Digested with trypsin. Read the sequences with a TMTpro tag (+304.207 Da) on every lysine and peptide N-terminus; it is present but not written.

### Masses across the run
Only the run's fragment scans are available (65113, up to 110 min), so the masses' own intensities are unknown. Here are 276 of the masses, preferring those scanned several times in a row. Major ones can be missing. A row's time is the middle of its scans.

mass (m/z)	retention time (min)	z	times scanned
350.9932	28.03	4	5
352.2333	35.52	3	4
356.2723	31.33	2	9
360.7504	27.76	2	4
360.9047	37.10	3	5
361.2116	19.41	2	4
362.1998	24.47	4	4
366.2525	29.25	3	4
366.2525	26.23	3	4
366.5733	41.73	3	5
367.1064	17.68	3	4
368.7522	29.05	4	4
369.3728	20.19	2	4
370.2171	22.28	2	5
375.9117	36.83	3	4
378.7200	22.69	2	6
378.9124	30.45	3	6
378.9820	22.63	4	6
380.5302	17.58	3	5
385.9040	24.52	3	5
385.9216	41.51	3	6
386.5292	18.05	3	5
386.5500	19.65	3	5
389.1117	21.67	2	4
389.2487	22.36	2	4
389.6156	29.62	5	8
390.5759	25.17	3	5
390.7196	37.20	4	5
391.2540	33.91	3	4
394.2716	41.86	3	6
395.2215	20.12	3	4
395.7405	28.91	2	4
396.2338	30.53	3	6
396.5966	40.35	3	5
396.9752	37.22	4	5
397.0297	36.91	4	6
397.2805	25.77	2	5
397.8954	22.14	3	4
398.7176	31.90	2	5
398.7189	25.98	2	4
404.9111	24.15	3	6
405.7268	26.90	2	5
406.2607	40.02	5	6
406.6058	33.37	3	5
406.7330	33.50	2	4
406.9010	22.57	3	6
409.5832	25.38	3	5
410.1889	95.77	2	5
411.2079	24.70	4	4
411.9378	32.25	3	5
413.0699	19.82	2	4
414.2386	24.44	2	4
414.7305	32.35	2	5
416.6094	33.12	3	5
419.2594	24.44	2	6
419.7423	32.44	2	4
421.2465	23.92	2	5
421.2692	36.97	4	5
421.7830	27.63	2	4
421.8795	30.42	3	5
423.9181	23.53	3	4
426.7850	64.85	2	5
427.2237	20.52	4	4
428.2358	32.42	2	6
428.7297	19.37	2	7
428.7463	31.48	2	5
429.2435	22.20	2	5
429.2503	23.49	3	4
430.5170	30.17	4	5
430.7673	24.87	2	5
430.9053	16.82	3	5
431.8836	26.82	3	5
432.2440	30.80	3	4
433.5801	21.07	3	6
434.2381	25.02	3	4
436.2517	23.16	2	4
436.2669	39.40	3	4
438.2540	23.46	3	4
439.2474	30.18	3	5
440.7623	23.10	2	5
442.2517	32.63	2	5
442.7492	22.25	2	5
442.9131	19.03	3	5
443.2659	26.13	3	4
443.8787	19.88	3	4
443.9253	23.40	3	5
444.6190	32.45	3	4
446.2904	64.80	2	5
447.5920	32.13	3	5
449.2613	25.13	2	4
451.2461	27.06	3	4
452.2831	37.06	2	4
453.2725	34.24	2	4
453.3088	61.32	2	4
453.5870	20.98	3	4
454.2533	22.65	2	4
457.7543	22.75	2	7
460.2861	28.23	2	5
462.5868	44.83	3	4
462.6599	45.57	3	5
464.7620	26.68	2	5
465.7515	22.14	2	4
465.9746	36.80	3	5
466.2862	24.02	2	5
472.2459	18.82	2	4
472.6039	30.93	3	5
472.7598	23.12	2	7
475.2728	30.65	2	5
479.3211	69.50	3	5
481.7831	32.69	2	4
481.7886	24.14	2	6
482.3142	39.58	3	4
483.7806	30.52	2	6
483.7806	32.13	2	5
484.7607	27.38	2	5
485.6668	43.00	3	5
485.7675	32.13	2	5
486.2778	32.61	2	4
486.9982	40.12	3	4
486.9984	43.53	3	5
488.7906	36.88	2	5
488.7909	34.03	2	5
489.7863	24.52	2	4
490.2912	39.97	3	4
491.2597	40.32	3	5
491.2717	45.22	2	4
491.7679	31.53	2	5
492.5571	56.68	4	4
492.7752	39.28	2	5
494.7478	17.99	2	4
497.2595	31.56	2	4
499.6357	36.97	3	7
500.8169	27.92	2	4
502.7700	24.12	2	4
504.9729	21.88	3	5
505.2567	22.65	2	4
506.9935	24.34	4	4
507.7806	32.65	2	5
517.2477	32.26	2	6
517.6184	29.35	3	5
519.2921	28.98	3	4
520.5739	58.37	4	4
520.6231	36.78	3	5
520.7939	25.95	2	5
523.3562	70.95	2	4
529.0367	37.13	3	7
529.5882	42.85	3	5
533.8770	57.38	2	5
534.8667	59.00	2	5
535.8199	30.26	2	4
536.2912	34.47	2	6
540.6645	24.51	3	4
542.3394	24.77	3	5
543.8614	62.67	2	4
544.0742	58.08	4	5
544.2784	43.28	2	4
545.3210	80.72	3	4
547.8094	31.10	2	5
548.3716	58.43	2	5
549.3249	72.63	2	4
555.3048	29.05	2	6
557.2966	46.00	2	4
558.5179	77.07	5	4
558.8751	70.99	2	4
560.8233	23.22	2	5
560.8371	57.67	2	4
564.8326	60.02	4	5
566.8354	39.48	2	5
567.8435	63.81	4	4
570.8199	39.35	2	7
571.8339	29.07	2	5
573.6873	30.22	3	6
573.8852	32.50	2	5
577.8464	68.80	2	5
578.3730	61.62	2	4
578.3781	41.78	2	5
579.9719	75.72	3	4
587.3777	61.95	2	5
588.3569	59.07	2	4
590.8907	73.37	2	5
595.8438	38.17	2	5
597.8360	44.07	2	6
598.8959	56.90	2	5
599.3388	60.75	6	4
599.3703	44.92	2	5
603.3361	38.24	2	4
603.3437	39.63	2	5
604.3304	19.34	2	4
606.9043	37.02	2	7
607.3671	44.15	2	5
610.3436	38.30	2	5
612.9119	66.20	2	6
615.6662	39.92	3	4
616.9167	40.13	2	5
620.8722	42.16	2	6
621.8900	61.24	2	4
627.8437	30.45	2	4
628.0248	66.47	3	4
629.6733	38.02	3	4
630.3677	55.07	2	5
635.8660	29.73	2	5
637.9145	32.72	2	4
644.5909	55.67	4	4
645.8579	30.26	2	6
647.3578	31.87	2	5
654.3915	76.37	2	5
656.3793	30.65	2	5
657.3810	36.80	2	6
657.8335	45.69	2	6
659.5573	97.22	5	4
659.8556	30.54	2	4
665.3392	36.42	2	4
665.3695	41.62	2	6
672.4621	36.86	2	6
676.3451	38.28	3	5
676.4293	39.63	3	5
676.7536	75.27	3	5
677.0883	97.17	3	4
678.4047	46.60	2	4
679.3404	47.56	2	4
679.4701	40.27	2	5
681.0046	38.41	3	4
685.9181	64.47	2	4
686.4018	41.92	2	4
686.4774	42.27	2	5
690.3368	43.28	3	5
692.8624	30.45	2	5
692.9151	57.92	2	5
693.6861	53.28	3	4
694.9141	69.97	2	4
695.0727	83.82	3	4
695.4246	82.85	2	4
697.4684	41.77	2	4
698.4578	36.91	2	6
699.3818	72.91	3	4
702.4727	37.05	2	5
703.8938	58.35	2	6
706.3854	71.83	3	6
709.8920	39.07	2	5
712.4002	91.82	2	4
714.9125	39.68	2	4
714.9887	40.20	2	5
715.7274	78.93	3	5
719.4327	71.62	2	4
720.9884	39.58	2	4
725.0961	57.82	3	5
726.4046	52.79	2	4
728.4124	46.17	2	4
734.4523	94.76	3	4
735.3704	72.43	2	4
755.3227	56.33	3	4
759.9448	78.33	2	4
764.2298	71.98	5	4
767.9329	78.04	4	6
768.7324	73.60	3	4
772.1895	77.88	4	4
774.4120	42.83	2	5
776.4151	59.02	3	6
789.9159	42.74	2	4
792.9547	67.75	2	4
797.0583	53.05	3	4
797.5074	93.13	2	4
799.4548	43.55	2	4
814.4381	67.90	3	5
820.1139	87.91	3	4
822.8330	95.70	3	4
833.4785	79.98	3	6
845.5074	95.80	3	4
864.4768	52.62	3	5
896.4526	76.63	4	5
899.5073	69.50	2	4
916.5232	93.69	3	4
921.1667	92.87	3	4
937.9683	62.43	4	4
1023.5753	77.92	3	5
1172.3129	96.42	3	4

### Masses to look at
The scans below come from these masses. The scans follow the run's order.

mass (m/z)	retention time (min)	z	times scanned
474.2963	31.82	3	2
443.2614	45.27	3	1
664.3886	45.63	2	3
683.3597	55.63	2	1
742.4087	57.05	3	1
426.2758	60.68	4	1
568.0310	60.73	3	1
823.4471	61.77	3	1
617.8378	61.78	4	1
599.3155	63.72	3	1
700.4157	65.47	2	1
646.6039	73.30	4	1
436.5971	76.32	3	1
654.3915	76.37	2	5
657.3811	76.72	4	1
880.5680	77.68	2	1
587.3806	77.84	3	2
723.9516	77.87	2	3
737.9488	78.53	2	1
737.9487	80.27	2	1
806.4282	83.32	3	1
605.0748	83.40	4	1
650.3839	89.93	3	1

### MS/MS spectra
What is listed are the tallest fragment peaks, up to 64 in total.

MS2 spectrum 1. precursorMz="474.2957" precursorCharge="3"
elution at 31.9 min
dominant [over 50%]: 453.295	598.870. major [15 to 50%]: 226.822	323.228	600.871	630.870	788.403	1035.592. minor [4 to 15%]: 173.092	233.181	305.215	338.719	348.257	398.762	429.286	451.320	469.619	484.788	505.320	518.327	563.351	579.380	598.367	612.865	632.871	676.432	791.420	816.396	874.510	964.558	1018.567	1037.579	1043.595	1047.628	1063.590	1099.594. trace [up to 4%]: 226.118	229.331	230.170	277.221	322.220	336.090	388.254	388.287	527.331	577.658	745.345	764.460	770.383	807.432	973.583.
Peak assignments: 305.22: tag ion, 338.72: y3²⁺, 388.25: y4²⁺, 451.32: y1, 579.38: y2, 676.43: y3
Candidate: NLNVPQK
Est. probability: 40%

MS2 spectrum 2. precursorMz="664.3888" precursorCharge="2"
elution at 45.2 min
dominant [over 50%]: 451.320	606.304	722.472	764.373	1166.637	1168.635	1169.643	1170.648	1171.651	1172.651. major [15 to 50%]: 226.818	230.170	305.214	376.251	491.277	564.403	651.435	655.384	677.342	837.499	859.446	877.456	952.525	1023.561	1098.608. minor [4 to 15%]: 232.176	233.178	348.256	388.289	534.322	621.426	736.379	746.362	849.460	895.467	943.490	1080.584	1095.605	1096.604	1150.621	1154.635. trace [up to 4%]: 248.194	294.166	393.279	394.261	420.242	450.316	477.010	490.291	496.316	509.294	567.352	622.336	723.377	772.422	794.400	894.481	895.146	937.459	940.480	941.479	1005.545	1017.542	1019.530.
Peak assignments: 305.21: tag ion, 348.26: a1, 376.25: b1, 451.32: y1, 491.28: b2, 564.40: y2, 606.30: b3, 651.44: y3, 655.38: prec-H2O²⁺, 677.34: b4, 722.47: y4, 736.38: a5, 746.36: b5-H2O, 764.37: b5, 837.50: y5, 849.46: a6, 859.45: b6-H2O, 877.46: b6, 952.53: y6
Candidate: ADDASLK
Est. probability: 99%

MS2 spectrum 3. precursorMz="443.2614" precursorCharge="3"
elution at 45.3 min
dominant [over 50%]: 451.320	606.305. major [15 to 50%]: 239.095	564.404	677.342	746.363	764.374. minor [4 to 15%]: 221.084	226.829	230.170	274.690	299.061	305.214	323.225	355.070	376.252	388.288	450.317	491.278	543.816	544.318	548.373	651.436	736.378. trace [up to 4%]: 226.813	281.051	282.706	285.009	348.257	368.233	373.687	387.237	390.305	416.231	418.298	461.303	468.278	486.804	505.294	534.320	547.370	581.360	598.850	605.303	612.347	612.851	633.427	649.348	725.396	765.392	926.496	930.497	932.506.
Same neutral mass as scan 2, in a different charge state and at about the same time. Shared peaks include that scan's b1, b2, b3, b4, b5, y1, y2 and y3.
Peak assignments: 282.71: y2²⁺, 305.21: tag ion, 348.26: a1, 376.25: b1, 451.32: y1, 491.28: b2, 564.40: y2, 606.31: b3, 633.43: y3-H2O, 649.35: a4, 651.44: y3, 677.34: b4, 736.38: a5, 746.36: b5-H2O, 764.37: b5
Candidate: ADDASLK
Est. probability: 98%

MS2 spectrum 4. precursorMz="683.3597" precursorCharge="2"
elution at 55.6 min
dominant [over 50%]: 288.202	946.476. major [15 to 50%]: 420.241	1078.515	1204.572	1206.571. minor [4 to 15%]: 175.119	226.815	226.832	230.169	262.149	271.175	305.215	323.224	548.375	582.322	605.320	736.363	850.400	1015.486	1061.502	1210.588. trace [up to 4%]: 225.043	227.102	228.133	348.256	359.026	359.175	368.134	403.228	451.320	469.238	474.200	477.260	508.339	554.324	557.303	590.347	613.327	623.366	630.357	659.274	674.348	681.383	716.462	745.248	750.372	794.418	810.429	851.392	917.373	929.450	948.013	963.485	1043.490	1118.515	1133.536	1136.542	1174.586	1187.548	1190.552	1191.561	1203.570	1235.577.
Peak assignments: 175.12: y1, 228.13: int. NL, 271.18: y2-NH3, 288.20: y2, 305.22: tag ion, 359.18: int. MNL, 403.23: y3, 420.24: b1, 474.20: int. MNLD, 477.26: b2, 605.32: b3, 613.33: y5-NH3, 630.36: y5, 674.35: prec-H2O²⁺, 736.36: b4, 850.40: b5, 929.45: y8-NH3, 946.48: y8, 963.49: b6, 1078.52: b7
Candidate: N[Deamidated]GQMNLDLR
Est. probability: 99%

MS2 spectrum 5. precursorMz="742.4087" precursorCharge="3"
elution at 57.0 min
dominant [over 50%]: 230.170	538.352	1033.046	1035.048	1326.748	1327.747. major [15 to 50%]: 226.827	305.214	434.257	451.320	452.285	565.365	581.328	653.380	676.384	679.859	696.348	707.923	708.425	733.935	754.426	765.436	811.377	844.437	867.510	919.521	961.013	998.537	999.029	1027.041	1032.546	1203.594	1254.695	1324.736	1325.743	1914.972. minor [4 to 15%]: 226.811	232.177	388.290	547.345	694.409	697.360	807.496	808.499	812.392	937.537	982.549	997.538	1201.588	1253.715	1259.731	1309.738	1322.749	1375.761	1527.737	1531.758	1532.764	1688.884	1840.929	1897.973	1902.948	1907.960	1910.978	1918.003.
Peak assignments: 305.21: tag ion, 434.26: y5²⁺, 451.32: y1, 452.29: b1, 538.35: y2, 581.33: b2, 653.38: y3, 679.86: b6²⁺, 696.35: b3, 707.92: y7²⁺, 708.43: y7²⁺ isotope, 754.43: y4, 765.44: y8²⁺, 811.38: b4, 844.44: b9²⁺, 867.51: y5
Candidate: FEDDKDITDSK
Est. probability: 99%

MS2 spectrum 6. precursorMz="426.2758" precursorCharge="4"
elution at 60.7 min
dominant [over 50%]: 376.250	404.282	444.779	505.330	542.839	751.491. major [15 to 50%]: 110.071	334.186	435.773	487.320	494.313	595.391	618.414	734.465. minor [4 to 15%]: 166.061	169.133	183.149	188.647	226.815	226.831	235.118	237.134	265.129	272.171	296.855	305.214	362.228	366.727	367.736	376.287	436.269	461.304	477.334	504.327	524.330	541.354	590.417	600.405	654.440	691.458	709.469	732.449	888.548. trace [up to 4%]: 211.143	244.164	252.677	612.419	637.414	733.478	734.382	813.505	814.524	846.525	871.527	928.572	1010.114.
Peak assignments: 110.07: imm(H), 183.15: int. IP-CO, 211.14: int. IP, 235.12: int. HP, 237.13: int. VH, 272.17: y2, 296.86: y7³⁺, 305.21: tag ion, 334.19: int. PVH, 362.23: y9³⁺, 367.74: y6-NH3²⁺, 376.25: y6²⁺, 376.29: a1, 404.28: b1, 436.27: y7-NH3²⁺, 444.78: y7²⁺, 477.33: a2, 487.32: b2-H2O, 494.31: y8²⁺, 505.33: b2, 524.33: y4-NH3, 541.35: y4, 542.84: y9²⁺, 590.42: a3, 600.41: b3-H2O, 618.41: b3, 637.41: y5-NH3, 654.44: y5, 734.47: y6-NH3, 751.49: y6, 871.53: y7-NH3, 888.55: y7
Candidate: VTIPVHPIIRPR
Est. probability: 99%

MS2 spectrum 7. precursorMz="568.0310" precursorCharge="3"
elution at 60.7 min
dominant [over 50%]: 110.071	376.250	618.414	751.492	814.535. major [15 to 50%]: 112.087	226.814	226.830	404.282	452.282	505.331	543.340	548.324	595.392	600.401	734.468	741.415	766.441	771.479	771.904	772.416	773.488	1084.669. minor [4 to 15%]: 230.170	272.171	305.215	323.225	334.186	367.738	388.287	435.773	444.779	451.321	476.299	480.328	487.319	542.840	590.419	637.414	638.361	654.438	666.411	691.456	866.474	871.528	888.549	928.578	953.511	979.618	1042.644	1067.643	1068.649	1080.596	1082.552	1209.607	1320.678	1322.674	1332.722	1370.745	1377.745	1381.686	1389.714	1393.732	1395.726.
Same neutral mass as scan 6, in a different charge state and at about the same time. The peaks in common include scan 6's b3, y2, y5, y6, y6²⁺, y7, y7²⁺ and y9²⁺.
Peak assignments: 110.07: imm(H), 112.09: imm(R-NH3), 272.17: y2, 305.22: tag ion, 334.19: int. PVH, 367.74: y6-NH3²⁺, 376.25: y6²⁺, 404.28: b1, 444.78: y7²⁺, 476.30: b6²⁺, 480.33: int. PIIR, 487.32: b2-H2O, 505.33: b2, 542.84: y9²⁺, 590.42: a3, 600.40: b3-H2O, 618.41: b3, 637.41: y5-NH3, 654.44: y5, 734.47: y6-NH3, 751.49: y6, 814.54: b5, 871.53: y7-NH3, 888.55: y7, 1067.64: y9-NH3, 1068.65: y9-NH3 isotope, 1084.67: y9
Candidate: VTIPVHPIIRPR
Est. probability: 99%

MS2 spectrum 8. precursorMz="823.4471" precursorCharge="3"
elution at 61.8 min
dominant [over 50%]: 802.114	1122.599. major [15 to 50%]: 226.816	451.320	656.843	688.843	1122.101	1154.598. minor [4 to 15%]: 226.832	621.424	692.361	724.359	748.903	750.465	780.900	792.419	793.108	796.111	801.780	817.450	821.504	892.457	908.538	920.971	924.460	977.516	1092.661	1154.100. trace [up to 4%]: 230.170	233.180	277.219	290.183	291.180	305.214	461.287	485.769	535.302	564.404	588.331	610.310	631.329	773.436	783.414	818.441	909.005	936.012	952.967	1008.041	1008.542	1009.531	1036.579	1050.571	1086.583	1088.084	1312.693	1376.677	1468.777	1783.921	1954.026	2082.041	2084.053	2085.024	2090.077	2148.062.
Peak assignments: 305.21: tag ion, 451.32: y1, 564.40: y2, 588.33: b3-CH4SO, 621.42: y3, 631.33: b8²⁺, 688.84: b9²⁺, 724.36: b10²⁺, 750.47: y4, 780.90: b11²⁺, 802.11: prec-CH4SO³⁺, 817.45: prec-H2O³⁺, 821.50: y5, 908.54: y6, 909.01: y14²⁺, 924.46: b14²⁺, 952.97: b15²⁺, 1092.66: y8, 1376.68: b9, 1783.92: b14-CH4SO, 1954.03: b16-CH4SO
Candidate: M[Oxidation]AERPEVQDALSAEGLK
Est. probability: 99%

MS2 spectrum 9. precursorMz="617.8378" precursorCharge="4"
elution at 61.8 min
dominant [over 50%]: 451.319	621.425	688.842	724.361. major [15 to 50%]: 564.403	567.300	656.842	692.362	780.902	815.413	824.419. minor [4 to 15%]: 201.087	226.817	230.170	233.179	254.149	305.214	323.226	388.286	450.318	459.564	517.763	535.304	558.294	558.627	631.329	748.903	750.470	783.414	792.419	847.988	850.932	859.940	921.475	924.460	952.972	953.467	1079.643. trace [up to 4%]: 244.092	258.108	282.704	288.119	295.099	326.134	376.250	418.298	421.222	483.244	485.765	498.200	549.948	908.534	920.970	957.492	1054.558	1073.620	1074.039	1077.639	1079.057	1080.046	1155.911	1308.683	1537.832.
The same neutral mass as scan 8, in a different charge state and at about the same time. Recurring here: that scan's b11²⁺, b14²⁺, b15²⁺, y1, y2, y3, y4 and y6.
Peak assignments: 201.09: int. AE, 244.09: int. QD, 258.11: int. AEG, 282.70: y2²⁺, 288.12: int. SAE, 305.21: tag ion, 451.32: y1, 517.76: b6²⁺, 558.29: b7-H2O²⁺, 564.40: y2, 567.30: b7²⁺, 621.43: y3, 631.33: b8²⁺, 688.84: b9²⁺, 724.36: b10²⁺, 750.47: y4, 780.90: b11²⁺, 815.41: b12-H2O²⁺, 824.42: b12²⁺, 850.93: b13-H2O²⁺, 859.94: b13²⁺, 908.53: y6, 924.46: b14²⁺, 952.97: b15²⁺, 953.47: b15²⁺ isotope
Candidate: M[Oxidation]AERPEVQDALSAEGLK
Est. probability: 99%

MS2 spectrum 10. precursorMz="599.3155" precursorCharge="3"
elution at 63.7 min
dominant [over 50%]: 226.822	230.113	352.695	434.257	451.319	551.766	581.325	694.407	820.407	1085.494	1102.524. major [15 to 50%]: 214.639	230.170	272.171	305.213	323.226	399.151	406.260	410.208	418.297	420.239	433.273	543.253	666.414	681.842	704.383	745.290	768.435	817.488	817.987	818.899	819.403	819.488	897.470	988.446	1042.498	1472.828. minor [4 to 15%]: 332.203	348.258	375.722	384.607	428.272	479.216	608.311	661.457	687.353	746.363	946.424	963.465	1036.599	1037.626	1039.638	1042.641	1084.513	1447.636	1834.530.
Peak assignments: 214.64: y3²⁺, 272.17: y2, 305.21: tag ion, 352.70: y5²⁺, 399.15: int. PGED, 406.26: a1, 410.21: y6²⁺, 428.27: y3, 434.26: b1, 543.25: y9-NH3²⁺, 551.77: y9²⁺, 581.33: b2, 608.31: y10²⁺, 666.41: a3, 681.84: y11²⁺, 687.35: y5-NH3, 694.41: b3, 704.38: y5, 819.40: y6, 988.45: y8-NH3, 1084.51: y9-H2O, 1085.49: y9-NH3, 1102.52: y9
Candidate: Q[Deamidated]FLPGEDFERPR
Est. probability: 99%

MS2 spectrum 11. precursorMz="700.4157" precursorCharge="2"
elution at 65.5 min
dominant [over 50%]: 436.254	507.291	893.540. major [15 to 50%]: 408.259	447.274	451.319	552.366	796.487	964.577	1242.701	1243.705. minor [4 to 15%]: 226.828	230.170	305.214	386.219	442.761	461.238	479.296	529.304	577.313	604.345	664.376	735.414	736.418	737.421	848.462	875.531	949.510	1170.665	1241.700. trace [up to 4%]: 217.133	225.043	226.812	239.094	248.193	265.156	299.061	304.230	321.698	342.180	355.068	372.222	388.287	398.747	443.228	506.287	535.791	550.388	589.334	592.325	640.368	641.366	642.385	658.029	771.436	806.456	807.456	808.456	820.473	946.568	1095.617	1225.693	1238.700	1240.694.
Peak assignments: 305.21: tag ion, 342.18: int. PPF, 398.75: y4²⁺, 408.26: a1, 436.25: b1, 443.23: int. PPFT, 447.27: y5²⁺, 451.32: y1, 479.30: a2, 507.29: b2, 552.37: y2, 604.35: b3, 796.49: y4, 820.47: a5, 848.46: b5, 875.53: y5-H2O, 893.54: y5, 946.57: y6-H2O, 949.51: b6, 964.58: y6
Candidate: MAPPFTK
Est. probability: 95%

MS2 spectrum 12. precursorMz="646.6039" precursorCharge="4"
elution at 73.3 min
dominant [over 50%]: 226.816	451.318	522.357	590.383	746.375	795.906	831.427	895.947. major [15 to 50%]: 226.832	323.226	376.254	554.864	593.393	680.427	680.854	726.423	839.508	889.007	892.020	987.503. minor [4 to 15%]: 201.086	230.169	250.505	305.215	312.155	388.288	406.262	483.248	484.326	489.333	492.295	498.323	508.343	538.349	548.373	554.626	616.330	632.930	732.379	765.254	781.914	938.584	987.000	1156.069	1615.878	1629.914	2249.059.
Peak assignments: 201.09: int. AE, 305.22: tag ion, 376.25: b1, 451.32: y1, 522.36: y2, 593.39: y3, 616.33: b8²⁺, 680.43: y4, 680.85: b9²⁺, 746.38: b10²⁺, 795.91: b11²⁺, 831.43: b12²⁺, 895.95: b13²⁺, 987.00: b15-H2O²⁺, 987.50: b15-NH3²⁺
Candidate: AEQLAEREEMVAELSAAK
Est. probability: 99%

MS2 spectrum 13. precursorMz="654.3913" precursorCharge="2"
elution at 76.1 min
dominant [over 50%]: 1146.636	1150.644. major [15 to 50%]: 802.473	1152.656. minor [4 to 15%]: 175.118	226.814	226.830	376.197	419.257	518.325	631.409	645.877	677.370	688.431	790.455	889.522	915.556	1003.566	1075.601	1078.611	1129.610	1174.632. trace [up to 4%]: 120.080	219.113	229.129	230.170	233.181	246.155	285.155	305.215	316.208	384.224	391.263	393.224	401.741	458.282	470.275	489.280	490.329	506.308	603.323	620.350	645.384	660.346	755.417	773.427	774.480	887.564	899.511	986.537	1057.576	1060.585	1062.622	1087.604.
Peak assignments: 120.08: imm(F), 175.12: y1, 229.13: y2-NH3, 246.16: y2, 285.16: int. IGN, 305.22: tag ion, 376.20: y3-NH3, 384.22: int. VIGN, 391.26: a1, 393.22: y3, 419.26: b1, 489.28: y4-NH3, 490.33: a2, 506.31: y4, 518.33: b2, 603.32: y5-NH3, 620.35: y5, 631.41: b3, 645.38: prec-H2O²⁺, 645.88: prec-NH3²⁺, 660.35: y6-NH3, 677.37: y6, 688.43: b4, 773.43: y7-NH3, 774.48: a5, 790.46: y7, 802.47: b5, 887.56: a6, 889.52: y8, 915.56: b6, 1062.62: b7
Candidate: NVIGNIFAR
Est. probability: 99%

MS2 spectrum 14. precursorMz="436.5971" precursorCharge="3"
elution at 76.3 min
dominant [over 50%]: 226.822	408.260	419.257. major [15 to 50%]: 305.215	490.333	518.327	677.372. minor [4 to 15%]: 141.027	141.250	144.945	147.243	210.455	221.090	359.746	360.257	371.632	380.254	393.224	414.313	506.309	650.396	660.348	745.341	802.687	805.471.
The same neutral mass as scan 13, at another charge and at about the same time. The peaks in common include scan 13's b1, b2, y3, y4 and y6.
Peak assignments: 305.22: tag ion, 393.22: y3, 419.26: b1, 490.33: a2, 506.31: y4, 518.33: b2, 660.35: y6-NH3, 677.37: y6
Candidate: NVIGNIFAR
Est. probability: 99%

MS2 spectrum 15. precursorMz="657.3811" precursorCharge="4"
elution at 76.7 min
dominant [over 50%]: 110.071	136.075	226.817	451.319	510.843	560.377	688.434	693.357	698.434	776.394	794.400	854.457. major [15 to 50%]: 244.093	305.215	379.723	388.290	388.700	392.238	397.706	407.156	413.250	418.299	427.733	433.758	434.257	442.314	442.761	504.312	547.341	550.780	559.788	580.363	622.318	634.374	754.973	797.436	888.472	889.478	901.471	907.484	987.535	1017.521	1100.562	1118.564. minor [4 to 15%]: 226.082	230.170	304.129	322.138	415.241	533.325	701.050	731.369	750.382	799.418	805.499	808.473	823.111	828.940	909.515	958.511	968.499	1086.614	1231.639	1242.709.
Peak assignments: 110.07: imm(H), 136.08: imm(Y), 304.13: int. GYT-H2O, 305.22: tag ion, 322.14: int. GYT, 418.30: b1, 442.31: y2²⁺, 451.32: y1, 510.84: y3²⁺, 547.34: b2, 560.38: y4²⁺, 634.37: b3, 698.43: y6²⁺, 754.97: y7²⁺, 797.44: b4, 805.50: y8²⁺, 854.46: b5, 1017.52: b6, 1100.56: b7-H2O, 1118.56: b7
Candidate: IESYGYTLFEVHKK
Est. probability: 99%

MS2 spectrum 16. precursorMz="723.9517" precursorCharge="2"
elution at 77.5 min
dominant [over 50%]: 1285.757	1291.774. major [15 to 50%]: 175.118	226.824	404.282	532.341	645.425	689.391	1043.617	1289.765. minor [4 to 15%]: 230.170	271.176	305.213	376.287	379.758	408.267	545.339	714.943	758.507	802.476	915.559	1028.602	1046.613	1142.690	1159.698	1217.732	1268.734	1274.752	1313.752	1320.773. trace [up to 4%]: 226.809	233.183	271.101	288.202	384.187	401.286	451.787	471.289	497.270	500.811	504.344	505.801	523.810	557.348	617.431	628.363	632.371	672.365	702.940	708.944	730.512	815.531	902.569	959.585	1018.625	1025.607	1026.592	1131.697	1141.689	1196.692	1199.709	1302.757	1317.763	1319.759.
Peak assignments: 175.12: y1, 271.18: y2-NH3, 288.20: y2, 305.21: tag ion, 376.29: a1, 401.29: y3, 404.28: b1, 471.29: y4-NH3, 504.34: a2, 532.34: b2, 545.34: y5, 617.43: a3, 632.37: y6, 645.43: b3, 672.37: y7-NH3, 689.39: y7, 714.94: prec-H2O²⁺, 730.51: a4, 758.51: b4, 802.48: y8, 815.53: b5, 902.57: b6, 915.56: y9, 959.59: b7, 1018.63: a8, 1025.61: y10-H2O, 1026.59: y10-NH3, 1028.60: b8-H2O, 1043.62: y10, 1046.61: b8, 1131.70: a9, 1141.69: b9-H2O, 1159.70: b9
Candidate: VQLLGSGSILR
Est. probability: 99%

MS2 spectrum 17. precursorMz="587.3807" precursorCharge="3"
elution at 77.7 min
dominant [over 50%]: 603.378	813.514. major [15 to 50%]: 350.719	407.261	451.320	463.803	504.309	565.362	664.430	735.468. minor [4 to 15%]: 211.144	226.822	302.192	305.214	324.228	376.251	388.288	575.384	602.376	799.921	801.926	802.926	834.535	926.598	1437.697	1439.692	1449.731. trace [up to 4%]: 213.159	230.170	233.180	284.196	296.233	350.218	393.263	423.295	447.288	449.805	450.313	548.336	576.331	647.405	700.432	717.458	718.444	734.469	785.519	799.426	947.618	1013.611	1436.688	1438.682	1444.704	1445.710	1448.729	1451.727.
Peak assignments: 211.14: int. PI, 213.16: int. IV, 284.20: int. IVA, 305.21: tag ion, 324.23: int. PII, 376.25: b1, 423.30: int. VPII, 447.29: b2, 451.32: y1, 504.31: b3, 548.34: y2-NH3, 565.36: y2, 575.38: a4, 603.38: b4, 647.41: y3-NH3, 664.43: y3, 700.43: b5, 717.46: y4-H2O, 718.44: y4-NH3, 735.47: y4, 785.52: a6, 813.51: b6, 834.54: y5, 926.60: b7, 947.62: y6
Candidate: AAGVPIIVAVNK
Est. probability: 99%

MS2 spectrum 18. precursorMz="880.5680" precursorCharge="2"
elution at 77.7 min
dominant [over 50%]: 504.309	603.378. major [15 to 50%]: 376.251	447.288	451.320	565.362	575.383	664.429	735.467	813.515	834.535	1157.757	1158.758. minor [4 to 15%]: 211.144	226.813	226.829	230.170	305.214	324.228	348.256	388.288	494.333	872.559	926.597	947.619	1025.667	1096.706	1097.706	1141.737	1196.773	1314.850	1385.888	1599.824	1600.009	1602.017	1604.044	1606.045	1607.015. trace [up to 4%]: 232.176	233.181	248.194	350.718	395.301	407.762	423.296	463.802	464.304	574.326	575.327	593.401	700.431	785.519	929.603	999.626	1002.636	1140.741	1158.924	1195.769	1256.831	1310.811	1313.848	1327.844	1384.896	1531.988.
The same neutral mass as scan 17, at another charge and at about the same time. Shared peaks include scan 17's b6, b7, y1, y2, y3, y4, y5 and y6.
Peak assignments: 211.14: int. PI, 305.21: tag ion, 324.23: int. PII, 348.26: a1, 376.25: b1, 423.30: int. VPII, 447.29: b2, 451.32: y1, 494.33: int. PIIVA, 504.31: b3, 565.36: y2, 575.38: a4, 593.40: int. PIIVAV, 603.38: b4, 664.43: y3, 700.43: b5, 735.47: y4, 785.52: a6, 813.52: b6, 834.54: y5, 926.60: b7, 947.62: y6, 1025.67: b8, 1096.71: b9, 1157.76: y8, 1195.77: b10, 1256.83: y9, 1313.85: y10
Candidate: AAGVPIIVAVNK
Est. probability: 99%

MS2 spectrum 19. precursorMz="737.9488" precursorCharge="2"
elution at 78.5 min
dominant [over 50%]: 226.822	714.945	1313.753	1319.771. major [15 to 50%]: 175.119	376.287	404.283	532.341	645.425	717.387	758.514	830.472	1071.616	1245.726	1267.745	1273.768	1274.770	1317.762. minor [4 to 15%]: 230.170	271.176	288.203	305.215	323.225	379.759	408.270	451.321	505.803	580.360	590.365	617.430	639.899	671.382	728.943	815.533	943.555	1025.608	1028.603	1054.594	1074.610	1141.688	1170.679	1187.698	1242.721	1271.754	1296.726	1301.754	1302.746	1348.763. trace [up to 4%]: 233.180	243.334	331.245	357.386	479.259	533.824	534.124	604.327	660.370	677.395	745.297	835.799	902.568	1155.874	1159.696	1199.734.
Against scan 16, the neutral mass is about 27.99 Da heavier. Shared peaks include scan 16's b1, b2, b3, b4, b5, b6, y1 and y2. Shifted by that mass: that scan's b8 to 1074.61, b9 to 1187.70, y6 to 660.37, y7 to 717.39, y8 to 830.47.
Peak assignments: 175.12: y1, 271.18: y2-NH3, 288.20: y2, 305.22: tag ion, 376.29: a1, 404.28: b1, 532.34: b2, 617.43: a3, 645.43: b3, 660.37: y6, 717.39: y7, 728.94: prec-H2O²⁺, 758.51: b4, 815.53: b5, 830.47: y8, 902.57: b6, 943.56: y9, 1054.59: y10-NH3, 1071.62: y10, 1074.61: b8, 1159.70: a9, 1170.68: b9-NH3, 1187.70: b9
Candidate: VQLLGSGS[Formyl]ILR
Est. probability: 80%
Not ruled out: VQLLGS[Formyl]GSILR (10%)

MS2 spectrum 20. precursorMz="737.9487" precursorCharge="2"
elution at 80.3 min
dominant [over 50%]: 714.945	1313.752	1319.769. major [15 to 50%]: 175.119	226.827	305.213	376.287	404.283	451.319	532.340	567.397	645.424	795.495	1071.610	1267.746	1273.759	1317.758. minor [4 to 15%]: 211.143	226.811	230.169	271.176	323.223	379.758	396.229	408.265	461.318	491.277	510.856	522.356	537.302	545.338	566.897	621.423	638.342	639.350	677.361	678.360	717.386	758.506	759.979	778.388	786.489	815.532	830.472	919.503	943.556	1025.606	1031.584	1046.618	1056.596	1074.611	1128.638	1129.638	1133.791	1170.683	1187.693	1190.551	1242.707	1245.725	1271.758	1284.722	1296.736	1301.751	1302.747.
Relative to scan 16, this peptide measures about 27.99 Da heavier. Shared peaks include scan 16's b1, b2, b3, b4, b5, y1 and y5. Shifted by that mass: that scan's b8 to 1074.61, b9 to 1187.69, y7 to 717.39, y8 to 830.47, y9 to 943.56.
Peak assignments: 175.12: y1, 271.18: y2-NH3, 305.21: tag ion, 376.29: a1, 404.28: b1, 532.34: b2, 545.34: y5, 645.42: b3, 717.39: y7, 758.51: b4, 815.53: b5, 830.47: y8, 943.56: y9, 1046.62: a8, 1056.60: b8-H2O, 1071.61: y10, 1074.61: b8, 1187.69: b9
Candidate: VQLLGS[Formyl]GSILR
Est. probability: 80%
Not ruled out: VQLLGSGS[Formyl]ILR (5%)

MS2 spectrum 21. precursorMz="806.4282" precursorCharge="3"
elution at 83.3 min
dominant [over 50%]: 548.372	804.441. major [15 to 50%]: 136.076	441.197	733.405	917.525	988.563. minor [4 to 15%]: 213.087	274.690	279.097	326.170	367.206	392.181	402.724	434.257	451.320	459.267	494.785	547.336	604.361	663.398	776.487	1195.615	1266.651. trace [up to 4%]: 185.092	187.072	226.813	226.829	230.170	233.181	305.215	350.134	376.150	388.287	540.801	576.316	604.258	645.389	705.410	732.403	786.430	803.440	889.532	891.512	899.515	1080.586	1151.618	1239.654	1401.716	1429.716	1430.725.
Peak assignments: 136.08: imm(Y), 185.09: int. PD-CO, 187.07: int. GE, 213.09: int. PD, 274.69: y2²⁺, 279.10: int. YD, 305.22: tag ion, 326.17: int. PDL, 350.13: int. YDA, 376.15: int. YPD, 392.18: int. LYD, 434.26: b1, 441.20: int. PDLD, 451.32: y1, 494.79: y6²⁺, 547.34: b2, 548.37: y2, 576.32: y7²⁺, 604.36: b3, 645.39: y3-H2O, 663.40: y3, 705.41: a4, 733.41: b4, 776.49: y4, 786.43: b5-H2O, 804.44: b5, 889.53: a6, 891.51: y5, 899.52: b6-H2O, 917.53: b6, 988.56: y6, 1080.59: b7, 1151.62: y7, 1195.62: b8, 1266.65: b9, 1401.72: a10, 1429.72: b10, 1430.73: b10 isotope
Candidate: EIGEALYDAYPDLDPK
Est. probability: 99%

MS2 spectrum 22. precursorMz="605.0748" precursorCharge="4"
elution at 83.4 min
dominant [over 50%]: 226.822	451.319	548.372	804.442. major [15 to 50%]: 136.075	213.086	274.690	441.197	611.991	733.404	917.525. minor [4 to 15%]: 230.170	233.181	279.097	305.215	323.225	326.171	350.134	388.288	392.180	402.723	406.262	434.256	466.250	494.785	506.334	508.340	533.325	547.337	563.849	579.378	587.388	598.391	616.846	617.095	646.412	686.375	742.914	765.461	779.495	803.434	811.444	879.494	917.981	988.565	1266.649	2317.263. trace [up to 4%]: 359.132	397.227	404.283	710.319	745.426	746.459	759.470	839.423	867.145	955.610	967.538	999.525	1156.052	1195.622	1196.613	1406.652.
Same neutral mass as scan 21, in a different charge state and at about the same time. The peaks in common include scan 21's b6, b8, b9, y1, y2, y2²⁺, y6 and y6²⁺.
Peak assignments: 136.08: imm(Y), 213.09: int. PD, 274.69: y2²⁺, 279.10: int. YD, 305.22: tag ion, 326.17: int. PDL, 350.13: int. YDA, 392.18: int. LYD, 406.26: a1, 434.26: b1, 441.20: int. PDLD, 451.32: y1, 494.79: y6²⁺, 547.34: b2, 548.37: y2, 733.40: b4, 804.44: b5, 917.53: b6, 988.57: y6, 1195.62: b8, 1266.65: b9
Candidate: EIGEALYDAYPDLDPK
Est. probability: 99%

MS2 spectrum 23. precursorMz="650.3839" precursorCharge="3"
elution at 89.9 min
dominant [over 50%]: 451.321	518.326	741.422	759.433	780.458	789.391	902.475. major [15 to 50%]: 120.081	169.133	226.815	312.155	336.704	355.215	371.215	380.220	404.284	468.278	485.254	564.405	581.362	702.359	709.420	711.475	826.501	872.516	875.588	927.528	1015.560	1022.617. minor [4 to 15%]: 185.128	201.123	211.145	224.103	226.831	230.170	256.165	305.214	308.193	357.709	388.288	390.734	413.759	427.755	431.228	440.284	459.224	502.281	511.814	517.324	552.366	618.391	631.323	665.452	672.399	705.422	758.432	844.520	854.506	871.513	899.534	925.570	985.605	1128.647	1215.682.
Peak assignments: 120.08: imm(F), 305.21: tag ion, 312.16: int. PVD, 413.76: y4²⁺, 440.28: a1, 451.32: y1, 459.22: int. FPVD, 468.28: b1, 511.81: y6²⁺, 564.41: y2, 581.36: b2, 709.42: b3, 711.48: y3, 780.46: b4, 826.50: y4, 899.53: a5, 925.57: y5, 927.53: b5, 1022.62: y6
Candidate: YLQAFPVDFIK
Est. probability: 99%
Further peaks fit a co-eluting peptide: VNPGSIILSAEMM[Oxidation]LR [z=3] - 518.33: b2, 672.40: b4, 759.43: b5, 872.52: b6, 985.61: b7

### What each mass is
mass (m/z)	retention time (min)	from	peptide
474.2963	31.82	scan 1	NLNVPQK (only a guess)
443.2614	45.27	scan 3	ADDASLK
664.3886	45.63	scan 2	ADDASLK
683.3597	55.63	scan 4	N[Deamidated]GQMNLDLR
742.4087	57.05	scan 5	FEDDKDITDSK
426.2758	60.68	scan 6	VTIPVHPIIRPR
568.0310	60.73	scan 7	VTIPVHPIIRPR
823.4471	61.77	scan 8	M[Oxidation]AERPEVQDALSAEGLK
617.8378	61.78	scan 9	M[Oxidation]AERPEVQDALSAEGLK
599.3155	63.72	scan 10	Q[Deamidated]FLPGEDFERPR
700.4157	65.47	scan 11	MAPPFTK
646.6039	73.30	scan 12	AEQLAEREEMVAELSAAK
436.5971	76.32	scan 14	NVIGNIFAR
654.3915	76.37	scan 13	NVIGNIFAR
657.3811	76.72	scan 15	IESYGYTLFEVHKK
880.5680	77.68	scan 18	AAGVPIIVAVNK
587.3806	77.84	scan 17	AAGVPIIVAVNK
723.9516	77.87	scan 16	VQLLGSGSILR
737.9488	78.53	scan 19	VQLLGSGS[Formyl]ILR (site uncertain)
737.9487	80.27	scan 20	VQLLGS[Formyl]GSILR (site uncertain)
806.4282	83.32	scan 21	EIGEALYDAYPDLDPK
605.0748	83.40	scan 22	EIGEALYDAYPDLDPK
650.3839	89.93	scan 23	YLQAFPVDFIK